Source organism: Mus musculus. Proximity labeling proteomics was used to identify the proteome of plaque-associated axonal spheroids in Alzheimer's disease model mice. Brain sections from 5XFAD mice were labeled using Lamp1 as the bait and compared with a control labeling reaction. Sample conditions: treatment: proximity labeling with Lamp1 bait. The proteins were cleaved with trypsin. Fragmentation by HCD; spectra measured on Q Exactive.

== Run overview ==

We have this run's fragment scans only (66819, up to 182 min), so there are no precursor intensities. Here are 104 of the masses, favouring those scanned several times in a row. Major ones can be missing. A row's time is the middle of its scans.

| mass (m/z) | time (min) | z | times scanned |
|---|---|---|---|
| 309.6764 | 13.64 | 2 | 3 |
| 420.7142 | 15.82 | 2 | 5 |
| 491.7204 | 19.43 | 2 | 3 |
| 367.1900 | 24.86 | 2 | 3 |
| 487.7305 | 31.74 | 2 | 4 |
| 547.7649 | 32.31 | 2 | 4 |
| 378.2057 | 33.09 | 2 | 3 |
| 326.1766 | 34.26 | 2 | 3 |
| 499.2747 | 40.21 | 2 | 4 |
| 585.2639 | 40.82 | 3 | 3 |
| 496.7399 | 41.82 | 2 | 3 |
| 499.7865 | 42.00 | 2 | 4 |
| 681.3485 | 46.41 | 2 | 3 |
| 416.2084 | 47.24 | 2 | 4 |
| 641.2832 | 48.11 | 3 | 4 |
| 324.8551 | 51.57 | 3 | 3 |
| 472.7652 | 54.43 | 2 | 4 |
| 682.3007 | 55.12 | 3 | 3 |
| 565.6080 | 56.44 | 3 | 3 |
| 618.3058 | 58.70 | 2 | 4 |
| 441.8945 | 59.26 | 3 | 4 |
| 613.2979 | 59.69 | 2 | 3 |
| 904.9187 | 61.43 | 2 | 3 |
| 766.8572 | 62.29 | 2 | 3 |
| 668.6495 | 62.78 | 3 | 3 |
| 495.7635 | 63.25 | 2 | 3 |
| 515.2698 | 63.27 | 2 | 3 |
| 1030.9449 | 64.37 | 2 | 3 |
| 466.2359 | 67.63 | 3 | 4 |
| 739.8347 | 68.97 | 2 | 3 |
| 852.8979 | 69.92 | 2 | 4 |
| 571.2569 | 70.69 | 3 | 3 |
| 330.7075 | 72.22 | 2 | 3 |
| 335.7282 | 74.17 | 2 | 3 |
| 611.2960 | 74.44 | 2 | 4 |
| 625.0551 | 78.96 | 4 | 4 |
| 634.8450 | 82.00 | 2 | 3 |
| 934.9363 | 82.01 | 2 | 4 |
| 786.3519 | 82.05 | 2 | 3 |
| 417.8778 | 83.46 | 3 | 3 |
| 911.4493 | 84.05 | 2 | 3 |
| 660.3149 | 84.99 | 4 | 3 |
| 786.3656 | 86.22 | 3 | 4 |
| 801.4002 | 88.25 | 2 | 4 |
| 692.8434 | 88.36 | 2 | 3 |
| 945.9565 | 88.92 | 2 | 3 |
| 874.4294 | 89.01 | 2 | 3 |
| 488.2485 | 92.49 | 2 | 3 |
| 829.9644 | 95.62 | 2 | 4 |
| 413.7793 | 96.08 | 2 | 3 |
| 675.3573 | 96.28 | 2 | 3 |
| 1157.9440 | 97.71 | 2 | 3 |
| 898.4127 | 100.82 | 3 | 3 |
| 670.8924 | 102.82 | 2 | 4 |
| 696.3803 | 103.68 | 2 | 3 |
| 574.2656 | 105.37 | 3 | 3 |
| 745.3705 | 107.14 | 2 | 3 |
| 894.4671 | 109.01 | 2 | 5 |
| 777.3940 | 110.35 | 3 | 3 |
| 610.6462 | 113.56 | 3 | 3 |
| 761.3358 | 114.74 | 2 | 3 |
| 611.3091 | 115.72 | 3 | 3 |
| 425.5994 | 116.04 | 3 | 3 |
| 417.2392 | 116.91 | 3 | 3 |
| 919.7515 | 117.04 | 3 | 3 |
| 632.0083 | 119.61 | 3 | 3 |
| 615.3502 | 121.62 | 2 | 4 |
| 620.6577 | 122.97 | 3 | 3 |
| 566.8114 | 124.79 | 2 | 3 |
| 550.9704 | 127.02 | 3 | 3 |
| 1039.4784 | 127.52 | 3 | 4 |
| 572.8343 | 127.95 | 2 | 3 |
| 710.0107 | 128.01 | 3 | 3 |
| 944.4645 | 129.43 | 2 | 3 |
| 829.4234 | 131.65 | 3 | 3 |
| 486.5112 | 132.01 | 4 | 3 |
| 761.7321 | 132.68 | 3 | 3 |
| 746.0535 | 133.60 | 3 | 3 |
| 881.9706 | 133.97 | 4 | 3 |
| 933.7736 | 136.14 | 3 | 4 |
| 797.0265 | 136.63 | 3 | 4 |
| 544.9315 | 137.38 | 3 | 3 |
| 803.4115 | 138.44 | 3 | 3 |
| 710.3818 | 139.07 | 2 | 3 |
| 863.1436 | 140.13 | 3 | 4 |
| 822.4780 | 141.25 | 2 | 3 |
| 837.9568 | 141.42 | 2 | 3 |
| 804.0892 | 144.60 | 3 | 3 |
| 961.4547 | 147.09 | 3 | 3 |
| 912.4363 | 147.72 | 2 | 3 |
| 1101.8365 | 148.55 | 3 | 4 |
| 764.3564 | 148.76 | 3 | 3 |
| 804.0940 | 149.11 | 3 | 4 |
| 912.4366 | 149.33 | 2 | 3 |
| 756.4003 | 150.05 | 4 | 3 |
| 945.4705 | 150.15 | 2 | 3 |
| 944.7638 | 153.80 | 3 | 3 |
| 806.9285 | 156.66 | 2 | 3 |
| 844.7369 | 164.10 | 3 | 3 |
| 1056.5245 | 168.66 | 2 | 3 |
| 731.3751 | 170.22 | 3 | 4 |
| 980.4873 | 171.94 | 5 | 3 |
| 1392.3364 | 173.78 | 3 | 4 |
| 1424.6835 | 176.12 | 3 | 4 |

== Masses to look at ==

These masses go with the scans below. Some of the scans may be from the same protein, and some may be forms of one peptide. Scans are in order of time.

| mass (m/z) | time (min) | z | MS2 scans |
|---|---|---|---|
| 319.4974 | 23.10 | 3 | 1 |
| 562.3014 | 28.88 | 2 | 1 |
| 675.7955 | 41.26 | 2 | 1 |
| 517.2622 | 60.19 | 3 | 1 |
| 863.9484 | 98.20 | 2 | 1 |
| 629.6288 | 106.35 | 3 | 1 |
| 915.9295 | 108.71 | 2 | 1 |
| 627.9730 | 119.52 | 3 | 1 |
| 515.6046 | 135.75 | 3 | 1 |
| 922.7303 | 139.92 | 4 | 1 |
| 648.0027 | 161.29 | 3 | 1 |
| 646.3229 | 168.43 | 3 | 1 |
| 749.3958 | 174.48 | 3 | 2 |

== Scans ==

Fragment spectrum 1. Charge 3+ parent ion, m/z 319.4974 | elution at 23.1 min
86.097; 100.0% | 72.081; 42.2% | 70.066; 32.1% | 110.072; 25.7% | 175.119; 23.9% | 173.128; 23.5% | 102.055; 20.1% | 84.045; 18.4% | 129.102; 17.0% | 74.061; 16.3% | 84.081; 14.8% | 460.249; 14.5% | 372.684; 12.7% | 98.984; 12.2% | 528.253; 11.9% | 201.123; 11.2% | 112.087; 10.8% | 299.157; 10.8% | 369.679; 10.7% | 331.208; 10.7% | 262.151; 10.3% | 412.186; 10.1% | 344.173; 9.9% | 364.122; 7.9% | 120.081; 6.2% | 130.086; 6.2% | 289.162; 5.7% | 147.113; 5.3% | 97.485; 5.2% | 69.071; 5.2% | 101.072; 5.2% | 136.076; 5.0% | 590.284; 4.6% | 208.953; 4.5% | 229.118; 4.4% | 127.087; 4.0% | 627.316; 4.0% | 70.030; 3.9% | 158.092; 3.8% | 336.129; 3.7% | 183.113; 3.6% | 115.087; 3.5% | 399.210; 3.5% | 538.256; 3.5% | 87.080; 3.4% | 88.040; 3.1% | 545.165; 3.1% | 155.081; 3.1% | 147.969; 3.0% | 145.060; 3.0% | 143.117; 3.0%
Annotated peaks: 175.119 y1, 262.151 y2, 399.210 y3, 528.253 y4, 627.316 y5, 201.123 b2, 158.092 y1-NH3, 369.679 y6-H2O^2, 183.113 b2-H2O, 74.061 a1, 173.128 a2, 72.081 immonium V, 84.045 immonium E-H2O, 102.055 immonium E, 110.072 immonium H, 112.087 immonium R-NH3
Top hit: TVEVEHSR (confident, 99%)
Protein: Golgin subfamily A member 3 (Golga3, P55937)

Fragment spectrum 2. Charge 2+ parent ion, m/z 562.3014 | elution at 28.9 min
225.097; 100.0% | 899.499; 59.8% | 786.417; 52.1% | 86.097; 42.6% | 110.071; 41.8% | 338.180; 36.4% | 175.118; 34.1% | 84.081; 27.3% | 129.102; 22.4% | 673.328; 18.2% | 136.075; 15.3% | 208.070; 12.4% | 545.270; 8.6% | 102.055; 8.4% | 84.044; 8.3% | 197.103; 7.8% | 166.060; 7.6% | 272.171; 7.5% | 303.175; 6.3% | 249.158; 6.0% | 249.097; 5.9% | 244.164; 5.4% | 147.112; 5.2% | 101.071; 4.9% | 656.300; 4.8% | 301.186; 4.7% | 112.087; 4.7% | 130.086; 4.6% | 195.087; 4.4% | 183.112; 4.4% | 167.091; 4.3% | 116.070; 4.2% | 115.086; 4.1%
Annotated peaks: 175.118 y1, 303.175 y2, 545.270 y4, 673.328 y5, 786.417 y6, 899.499 y7, 225.097 b2, 338.180 b3, 656.300 y5-NH3, 197.103 a2, 84.044 immonium Q-NH3, 86.097 immonium L/I, 101.071 immonium Q, 110.071 immonium H, 112.087 immonium R-NH3
Top hit: SHLLQQNQR (confident, 99%)
Protein: Hamartin (Tsc1, Q9EP53)

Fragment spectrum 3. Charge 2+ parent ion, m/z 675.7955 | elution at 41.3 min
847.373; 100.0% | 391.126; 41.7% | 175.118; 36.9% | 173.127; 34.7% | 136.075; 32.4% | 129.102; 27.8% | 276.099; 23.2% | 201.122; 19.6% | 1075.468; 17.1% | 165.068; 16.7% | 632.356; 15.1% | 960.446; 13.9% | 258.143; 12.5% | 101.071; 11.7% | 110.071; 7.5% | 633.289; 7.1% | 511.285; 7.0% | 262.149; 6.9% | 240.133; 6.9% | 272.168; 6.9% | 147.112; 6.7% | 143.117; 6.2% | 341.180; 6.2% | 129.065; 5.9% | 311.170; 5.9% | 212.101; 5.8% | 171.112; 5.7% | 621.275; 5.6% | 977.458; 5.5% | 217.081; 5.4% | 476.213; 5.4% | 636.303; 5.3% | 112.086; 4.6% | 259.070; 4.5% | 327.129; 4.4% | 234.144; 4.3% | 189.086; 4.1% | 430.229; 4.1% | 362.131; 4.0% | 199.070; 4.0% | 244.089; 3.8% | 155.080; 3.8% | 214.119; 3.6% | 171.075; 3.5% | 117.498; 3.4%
Annotated peaks: 175.118 y1, 262.149 y2, 621.275 y5, 847.373 y7, 276.099 b2, 391.126 b3, 212.101 b2-CH4SO, 259.070 b2-NH3, 327.129 b3-CH4SO, 189.086 int(ES-CO), 199.070 int(ES-H2O), 217.081 int(ES), 244.089 int(QD), 101.071 immonium Q, 112.086 immonium R-NH3
Top hit: M(ox)QDIPEETESR (confident, 99%)
Protein: Rho guanine nucleotide exchange factor 2 (Arhgef2, Q60875)

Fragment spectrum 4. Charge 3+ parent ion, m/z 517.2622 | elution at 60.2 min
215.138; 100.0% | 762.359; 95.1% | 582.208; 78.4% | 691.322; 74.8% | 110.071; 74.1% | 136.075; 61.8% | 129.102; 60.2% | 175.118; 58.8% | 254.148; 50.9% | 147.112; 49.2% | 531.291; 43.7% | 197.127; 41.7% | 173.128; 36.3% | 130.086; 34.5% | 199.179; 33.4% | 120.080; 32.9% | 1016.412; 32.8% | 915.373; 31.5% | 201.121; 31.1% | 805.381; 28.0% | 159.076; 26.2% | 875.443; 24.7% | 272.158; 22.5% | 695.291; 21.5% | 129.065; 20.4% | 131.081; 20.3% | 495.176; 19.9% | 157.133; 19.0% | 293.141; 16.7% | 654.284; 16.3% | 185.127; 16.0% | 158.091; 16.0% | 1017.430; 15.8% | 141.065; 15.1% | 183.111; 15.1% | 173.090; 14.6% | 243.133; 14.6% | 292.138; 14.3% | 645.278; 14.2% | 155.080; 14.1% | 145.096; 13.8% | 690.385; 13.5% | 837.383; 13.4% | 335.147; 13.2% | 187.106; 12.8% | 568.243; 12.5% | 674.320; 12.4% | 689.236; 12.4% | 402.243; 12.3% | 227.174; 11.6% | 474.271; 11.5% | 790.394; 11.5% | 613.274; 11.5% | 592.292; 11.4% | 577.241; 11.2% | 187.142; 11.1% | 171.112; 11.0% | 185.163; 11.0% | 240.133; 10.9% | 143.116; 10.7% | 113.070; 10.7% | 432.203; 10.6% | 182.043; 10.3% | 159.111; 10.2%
Annotated peaks: none
Top hit: no confident match

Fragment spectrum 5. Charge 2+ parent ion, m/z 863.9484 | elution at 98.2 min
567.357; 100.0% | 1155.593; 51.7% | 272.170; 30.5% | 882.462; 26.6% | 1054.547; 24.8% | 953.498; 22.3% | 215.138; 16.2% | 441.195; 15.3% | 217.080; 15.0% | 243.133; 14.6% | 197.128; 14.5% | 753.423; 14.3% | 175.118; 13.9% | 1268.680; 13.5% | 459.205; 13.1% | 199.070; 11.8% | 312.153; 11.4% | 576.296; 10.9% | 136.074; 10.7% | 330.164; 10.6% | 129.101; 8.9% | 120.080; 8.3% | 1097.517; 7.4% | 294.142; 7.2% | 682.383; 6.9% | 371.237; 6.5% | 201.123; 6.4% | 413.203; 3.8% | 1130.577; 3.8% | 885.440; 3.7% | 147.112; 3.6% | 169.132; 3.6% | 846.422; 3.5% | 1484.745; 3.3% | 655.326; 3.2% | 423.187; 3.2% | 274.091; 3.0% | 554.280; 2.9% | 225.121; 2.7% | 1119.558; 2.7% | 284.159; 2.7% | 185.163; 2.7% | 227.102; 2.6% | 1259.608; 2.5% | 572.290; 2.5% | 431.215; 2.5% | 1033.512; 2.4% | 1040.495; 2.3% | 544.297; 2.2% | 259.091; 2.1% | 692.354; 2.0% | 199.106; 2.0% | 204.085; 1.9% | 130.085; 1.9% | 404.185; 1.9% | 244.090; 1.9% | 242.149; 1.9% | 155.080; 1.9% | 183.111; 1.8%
Annotated peaks: 175.118 y1, 272.170 y2, 371.237 y3, 567.357 y5, 682.383 y6, 753.423 y7, 882.462 y8, 953.498 y9, 1054.547 y10, 1155.593 y11, 1268.680 y12, 1484.745 y14, 243.133 b2, 330.164 b3, 459.205 b4, 572.290 b5, 225.121 b2-H2O, 312.153 b3-H2O, 441.195 b4-H2O, 554.280 b5-H2O, 655.326 b6-H2O, 215.138 a2, 544.297 a5, 169.132 int(PV-CO), 183.111 int(LS-H2O), 197.128 int(PV), 199.070 int(SE-H2O), 201.123 int(LS), 217.080 int(SE)
Top hit: ELSEITTAEADPVVPR (confident, 99%)
Protein: Hamartin (Tsc1, Q9EP53)

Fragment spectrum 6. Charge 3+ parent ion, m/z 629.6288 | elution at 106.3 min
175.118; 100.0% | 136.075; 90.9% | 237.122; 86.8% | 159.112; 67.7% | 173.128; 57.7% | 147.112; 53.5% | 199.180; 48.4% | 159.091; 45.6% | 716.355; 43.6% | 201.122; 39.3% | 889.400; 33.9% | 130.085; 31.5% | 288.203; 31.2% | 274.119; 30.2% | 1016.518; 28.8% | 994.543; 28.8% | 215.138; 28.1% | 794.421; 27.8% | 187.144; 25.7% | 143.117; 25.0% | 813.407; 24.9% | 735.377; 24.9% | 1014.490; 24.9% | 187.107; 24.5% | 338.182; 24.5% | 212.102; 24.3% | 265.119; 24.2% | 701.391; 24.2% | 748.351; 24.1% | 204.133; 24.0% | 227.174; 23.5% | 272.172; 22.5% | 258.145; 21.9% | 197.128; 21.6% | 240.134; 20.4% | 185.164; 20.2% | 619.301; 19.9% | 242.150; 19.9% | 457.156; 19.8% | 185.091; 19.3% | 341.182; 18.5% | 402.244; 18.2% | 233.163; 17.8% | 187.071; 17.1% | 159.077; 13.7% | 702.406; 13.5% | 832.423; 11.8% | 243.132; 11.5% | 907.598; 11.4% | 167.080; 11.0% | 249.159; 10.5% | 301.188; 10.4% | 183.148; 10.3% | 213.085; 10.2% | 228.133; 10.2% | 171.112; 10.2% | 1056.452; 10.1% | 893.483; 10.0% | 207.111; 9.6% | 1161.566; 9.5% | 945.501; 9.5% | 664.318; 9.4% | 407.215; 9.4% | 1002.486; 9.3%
Annotated peaks: 175.118 y1, 288.203 y2, 619.301 y5, 716.355 y6, 813.407 y7, 1014.490 y10, 187.107 b2, 1056.452 b10-H2O, 159.112 a2, 159.091 immonium W
Top hit: SVDWTHFGGSPPSDELR (confident, 99%)
Protein: Hamartin (Tsc1, Q9EP53)

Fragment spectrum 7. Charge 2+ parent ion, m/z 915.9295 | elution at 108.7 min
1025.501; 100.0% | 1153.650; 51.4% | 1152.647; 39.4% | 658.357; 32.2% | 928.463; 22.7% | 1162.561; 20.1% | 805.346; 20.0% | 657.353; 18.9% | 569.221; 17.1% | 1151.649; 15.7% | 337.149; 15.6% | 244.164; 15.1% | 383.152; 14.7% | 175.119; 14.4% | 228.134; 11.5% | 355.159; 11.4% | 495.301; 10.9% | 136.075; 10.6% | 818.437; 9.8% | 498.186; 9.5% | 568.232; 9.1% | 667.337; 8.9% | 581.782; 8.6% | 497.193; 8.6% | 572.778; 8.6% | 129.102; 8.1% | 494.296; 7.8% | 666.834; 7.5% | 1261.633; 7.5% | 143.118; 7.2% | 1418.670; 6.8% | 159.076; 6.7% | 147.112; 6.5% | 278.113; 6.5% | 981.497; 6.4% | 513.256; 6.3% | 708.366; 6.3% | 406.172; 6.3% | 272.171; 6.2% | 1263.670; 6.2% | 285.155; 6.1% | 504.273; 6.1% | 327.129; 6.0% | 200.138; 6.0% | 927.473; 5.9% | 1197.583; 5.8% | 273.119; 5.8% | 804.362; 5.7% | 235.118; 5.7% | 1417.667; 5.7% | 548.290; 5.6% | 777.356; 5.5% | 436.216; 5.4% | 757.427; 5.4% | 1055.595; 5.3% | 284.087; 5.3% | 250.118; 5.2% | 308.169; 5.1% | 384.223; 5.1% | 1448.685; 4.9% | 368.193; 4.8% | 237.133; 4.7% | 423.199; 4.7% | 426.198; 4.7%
Annotated peaks: none
Top hit: none found

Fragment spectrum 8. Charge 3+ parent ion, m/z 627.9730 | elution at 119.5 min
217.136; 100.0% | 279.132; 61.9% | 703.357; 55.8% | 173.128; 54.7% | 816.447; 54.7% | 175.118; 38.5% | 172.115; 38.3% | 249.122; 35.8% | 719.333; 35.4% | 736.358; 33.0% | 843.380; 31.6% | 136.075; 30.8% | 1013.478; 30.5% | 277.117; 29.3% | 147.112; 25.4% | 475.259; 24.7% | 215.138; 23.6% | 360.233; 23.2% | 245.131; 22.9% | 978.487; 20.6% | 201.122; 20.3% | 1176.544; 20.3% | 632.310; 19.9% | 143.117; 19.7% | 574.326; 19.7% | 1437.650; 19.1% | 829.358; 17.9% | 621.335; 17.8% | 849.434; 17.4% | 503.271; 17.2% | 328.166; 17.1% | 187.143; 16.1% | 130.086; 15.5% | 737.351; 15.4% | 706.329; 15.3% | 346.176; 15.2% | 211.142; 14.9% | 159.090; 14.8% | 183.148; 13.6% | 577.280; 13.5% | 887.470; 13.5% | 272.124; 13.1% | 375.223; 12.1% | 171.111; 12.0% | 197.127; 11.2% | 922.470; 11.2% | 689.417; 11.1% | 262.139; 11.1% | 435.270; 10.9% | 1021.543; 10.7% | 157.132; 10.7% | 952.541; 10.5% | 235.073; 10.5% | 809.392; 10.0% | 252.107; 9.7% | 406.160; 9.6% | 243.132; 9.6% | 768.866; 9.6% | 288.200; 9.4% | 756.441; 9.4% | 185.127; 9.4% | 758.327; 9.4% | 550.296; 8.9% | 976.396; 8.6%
Annotated peaks: 147.112 y1, 262.139 y2, 375.223 y3, 577.280 y5, 706.329 y6, 843.380 y7, 1013.478 y9, 1176.544 y10, 1437.650 y13, 719.333 y13^2, 768.866 y14^2, 245.131 b2, 346.176 b3, 130.086 y1-NH3, 328.166 b3-H2O, 217.136 a2, 136.075 immonium Y
Top hit: MLTVGGFYGLHESDLDK (confident, 99%)
Protein: a variant or close relative of 2-oxoglutarate dehydrogenase complex component E1 (Ogdh, Q60597)

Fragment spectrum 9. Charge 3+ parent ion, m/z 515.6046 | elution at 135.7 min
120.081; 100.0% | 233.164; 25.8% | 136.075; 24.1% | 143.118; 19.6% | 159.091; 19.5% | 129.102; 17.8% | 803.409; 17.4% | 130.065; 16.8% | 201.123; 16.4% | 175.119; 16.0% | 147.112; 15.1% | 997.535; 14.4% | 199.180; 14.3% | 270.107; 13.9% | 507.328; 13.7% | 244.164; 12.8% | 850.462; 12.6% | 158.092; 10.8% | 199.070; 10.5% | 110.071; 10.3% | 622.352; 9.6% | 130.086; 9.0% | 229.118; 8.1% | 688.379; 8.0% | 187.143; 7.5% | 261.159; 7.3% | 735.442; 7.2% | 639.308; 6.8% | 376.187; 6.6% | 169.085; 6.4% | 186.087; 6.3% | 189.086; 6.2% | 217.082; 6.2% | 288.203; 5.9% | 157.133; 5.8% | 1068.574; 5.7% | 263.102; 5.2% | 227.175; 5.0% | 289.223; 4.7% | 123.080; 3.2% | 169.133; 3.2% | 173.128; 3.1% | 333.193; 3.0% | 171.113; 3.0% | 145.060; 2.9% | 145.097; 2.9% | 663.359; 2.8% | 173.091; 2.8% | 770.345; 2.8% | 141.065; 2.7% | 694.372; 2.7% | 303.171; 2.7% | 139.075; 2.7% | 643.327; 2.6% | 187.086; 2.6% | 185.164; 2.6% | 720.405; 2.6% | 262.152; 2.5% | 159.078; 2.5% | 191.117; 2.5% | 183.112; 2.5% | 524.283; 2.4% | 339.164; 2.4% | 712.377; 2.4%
Annotated peaks: 147.112 y1, 289.223 y2, 507.328 y4, 622.352 y5, 735.442 y6, 850.462 y7, 997.535 y8, 1068.574 y9, 261.159 b2, 376.187 b3, 129.102 y1-H2O, 130.086 y1-NH3, 303.171 y5-NH3^2, 233.164 a2, 120.081 immonium F
Top hit: FLDTAFDLDAFK(me)K (probable, 90%)
Protein: 2-oxoglutarate dehydrogenase complex component E1 (Ogdh, Q60597)

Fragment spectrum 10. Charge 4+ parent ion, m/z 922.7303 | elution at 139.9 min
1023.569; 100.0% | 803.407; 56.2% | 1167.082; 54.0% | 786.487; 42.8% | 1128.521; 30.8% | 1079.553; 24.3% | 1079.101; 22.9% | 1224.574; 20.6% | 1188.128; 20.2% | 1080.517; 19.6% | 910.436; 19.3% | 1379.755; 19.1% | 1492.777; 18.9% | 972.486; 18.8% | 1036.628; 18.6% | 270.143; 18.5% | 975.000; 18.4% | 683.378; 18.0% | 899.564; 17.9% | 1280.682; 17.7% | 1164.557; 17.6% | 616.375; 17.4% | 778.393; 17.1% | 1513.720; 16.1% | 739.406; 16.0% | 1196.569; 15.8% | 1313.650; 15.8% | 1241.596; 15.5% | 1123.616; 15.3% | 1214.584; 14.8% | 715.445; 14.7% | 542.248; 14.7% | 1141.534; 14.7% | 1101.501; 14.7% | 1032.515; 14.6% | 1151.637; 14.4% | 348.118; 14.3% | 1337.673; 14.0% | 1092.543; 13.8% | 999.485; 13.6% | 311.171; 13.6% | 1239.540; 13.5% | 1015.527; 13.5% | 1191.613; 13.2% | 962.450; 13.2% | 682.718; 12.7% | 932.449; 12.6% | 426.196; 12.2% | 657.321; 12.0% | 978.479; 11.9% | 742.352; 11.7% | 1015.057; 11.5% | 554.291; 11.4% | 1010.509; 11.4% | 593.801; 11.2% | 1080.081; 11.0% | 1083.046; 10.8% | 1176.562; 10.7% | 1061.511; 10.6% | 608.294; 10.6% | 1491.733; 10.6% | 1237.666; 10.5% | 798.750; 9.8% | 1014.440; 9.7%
Annotated peaks: 616.375 y5, 715.445 y6, 786.487 y7, 899.564 y8, 1036.628 y9, 1151.637 y10, 1280.682 y11, 1379.755 y12, 1023.569 y18^2, 682.718 y18^3, 1123.616 y20^2, 1188.128 y21^2, 1237.666 y22^2, 1101.501 b11, 1214.584 b12, 1313.650 b13, 657.321 b13^2, 1513.720 b15, 803.407 b23^3, 1015.057 y18-NH3^2, 1079.101 y19-H2O^2, 270.143 b3-H2O, 542.248 b11-H2O^2, 1196.569 b12-H2O, 311.171 int(PNV), 426.196 int(PNVD), 554.291 int(PNVDK)
Top hit: SSLATM(ox)AHAQSLVEAQ(deam)PNVDKLVEDHLAVQSLIR (probable, 85%)
Protein: 2-oxoglutarate dehydrogenase complex component E1 (Ogdh, Q60597)

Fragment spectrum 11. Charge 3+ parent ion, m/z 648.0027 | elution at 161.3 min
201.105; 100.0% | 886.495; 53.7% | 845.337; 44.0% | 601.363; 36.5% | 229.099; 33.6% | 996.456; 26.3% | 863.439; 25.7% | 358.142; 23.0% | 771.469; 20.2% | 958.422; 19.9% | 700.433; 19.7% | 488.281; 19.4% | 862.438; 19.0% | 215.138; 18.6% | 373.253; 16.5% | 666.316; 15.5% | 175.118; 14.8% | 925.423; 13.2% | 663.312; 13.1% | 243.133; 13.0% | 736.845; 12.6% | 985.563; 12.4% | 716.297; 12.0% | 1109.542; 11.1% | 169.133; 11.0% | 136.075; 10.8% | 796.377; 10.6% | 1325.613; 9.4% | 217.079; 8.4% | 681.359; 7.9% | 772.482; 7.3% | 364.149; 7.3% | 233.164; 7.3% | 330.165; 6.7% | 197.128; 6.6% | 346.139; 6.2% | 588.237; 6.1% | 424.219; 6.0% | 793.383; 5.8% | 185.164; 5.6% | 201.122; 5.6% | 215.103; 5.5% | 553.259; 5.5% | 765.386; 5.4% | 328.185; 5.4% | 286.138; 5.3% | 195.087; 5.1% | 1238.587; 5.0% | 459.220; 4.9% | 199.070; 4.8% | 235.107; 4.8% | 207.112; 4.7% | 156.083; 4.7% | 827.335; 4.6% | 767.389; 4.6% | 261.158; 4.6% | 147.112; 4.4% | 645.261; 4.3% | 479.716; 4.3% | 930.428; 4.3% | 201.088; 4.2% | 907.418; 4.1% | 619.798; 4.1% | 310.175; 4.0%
Annotated peaks: 147.112 y1, 286.138 b3, 1109.542 b11, 1238.587 b12, 201.122 a2, 136.075 immonium Y
Top hit: DLGQFYAGLSGEAYPIIK (possible, 60%)
Protein: EPM2A-interacting protein 1 (Epm2aip1, Q8VEH5), if the peptide is right
Probable co-eluting peptide: GHYTEGAELVDAVLDVVR, 3+, precursor 648.33. Ions: 175.118 y1, 195.087 b2, 373.253 y3, 488.281 y4, 588.237 b5, 601.363 y5, 645.261 b6, 700.433 y6, 716.297 b7, 771.469 y7, 845.337 b8, 886.495 y8, 958.422 b9, 985.563 y9

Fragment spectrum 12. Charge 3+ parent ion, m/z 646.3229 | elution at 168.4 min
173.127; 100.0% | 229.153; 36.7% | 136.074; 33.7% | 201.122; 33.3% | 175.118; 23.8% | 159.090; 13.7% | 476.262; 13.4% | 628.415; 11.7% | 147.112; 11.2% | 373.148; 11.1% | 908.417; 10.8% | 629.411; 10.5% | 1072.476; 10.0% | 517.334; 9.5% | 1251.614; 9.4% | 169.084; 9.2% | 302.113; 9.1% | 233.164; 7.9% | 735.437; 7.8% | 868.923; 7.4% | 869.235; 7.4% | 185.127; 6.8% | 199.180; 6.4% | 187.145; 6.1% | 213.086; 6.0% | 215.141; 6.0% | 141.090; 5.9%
Annotated peaks: 147.112 y1, 187.145 y3^2, 517.334 y5, 735.437 y7, 1251.614 y11, 868.923 y15^2, 201.122 b2, 908.417 b8, 173.127 a2, 185.127 int(AL), 302.113 int(DW), 373.148 int(DWA), 136.074 immonium Y, 159.090 immonium W
Top hit: TVDWALAEYMAFGSLLK + a sodium ion in place of a proton (+21.982 Da) (site open) (possible, 40%)
Protein: 2-oxoglutarate dehydrogenase complex component E1 (Ogdh, Q60597), if the peptide is right

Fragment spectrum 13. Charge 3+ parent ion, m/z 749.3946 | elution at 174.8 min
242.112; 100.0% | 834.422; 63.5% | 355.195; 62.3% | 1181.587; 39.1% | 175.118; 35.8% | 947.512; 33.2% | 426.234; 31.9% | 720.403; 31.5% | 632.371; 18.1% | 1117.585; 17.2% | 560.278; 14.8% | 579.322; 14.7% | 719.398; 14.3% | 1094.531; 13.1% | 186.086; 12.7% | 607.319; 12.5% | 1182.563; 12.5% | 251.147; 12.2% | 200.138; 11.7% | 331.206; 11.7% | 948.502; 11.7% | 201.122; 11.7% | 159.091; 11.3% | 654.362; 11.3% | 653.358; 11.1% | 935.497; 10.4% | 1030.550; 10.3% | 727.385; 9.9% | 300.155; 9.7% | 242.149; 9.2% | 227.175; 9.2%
Annotated peaks: 175.118 y1, 331.206 y3, 632.371 y6, 719.398 y7, 834.422 y8, 947.512 y9, 1094.531 y10, 1181.587 y11, 242.112 b2, 355.195 b3, 426.234 b4, 653.358 b6, 1030.550 y10-CH4SO, 1117.585 y11-CH4SO, 186.086 int(AN), 201.122 int(LS), 227.175 int(LL), 242.149 int(QL), 300.155 int(IGE)
Top hit: (ac)-AQLANIGELLSM(ox)LDSSTLGVR (confident, 99%)
Protein: Hamartin (Tsc1, Q9EP53)

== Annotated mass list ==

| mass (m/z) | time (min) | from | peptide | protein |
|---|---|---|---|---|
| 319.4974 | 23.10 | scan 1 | TVEVEHSR | Golga3 |
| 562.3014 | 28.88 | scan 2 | SHLLQQNQR | Tsc1 |
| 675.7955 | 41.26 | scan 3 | M(ox)QDIPEETESR | Arhgef2 |
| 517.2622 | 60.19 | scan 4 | unknown | - |
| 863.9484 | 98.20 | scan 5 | ELSEITTAEADPVVPR | Tsc1 |
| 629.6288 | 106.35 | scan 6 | SVDWTHFGGSPPSDELR | Tsc1 |
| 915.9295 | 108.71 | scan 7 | unknown | - |
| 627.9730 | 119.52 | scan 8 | MLTVGGFYGLHESDLDK | a variant or close relative of Ogdh |
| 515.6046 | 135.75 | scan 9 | FLDTAFDLDAFK(me)K | Ogdh |
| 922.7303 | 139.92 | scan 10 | SSLATM(ox)AHAQSLVEAQ(deam)PNVDKLVEDHLAVQSLIR | Ogdh |
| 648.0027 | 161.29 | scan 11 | DLGQFYAGLSGEAYPIIK (uncertain) | Epm2aip1, if the peptide is right |
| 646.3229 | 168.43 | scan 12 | TVDWALAEYMAFGSLLK, carrying a sodium ion in place of a proton (+21.982 Da) at an undetermined site (only a guess) | Ogdh, if the peptide is right |
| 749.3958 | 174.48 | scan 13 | (ac)-AQLANIGELLSM(ox)LDSSTLGVR | Tsc1 |

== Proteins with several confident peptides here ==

- Scans 2, 5, 6 and 13: 4 peptides of Hamartin (Tsc1, Q9EP53). These scans cover residues 2-22, 482-497, 670-686 and 890-898 of its 1161 residues.
- Scans 8, 9 and 10: 3 peptides of 2-oxoglutarate dehydrogenase complex component E1 (Ogdh, Q60597) or of its close relatives. Scan 12 may belong here too.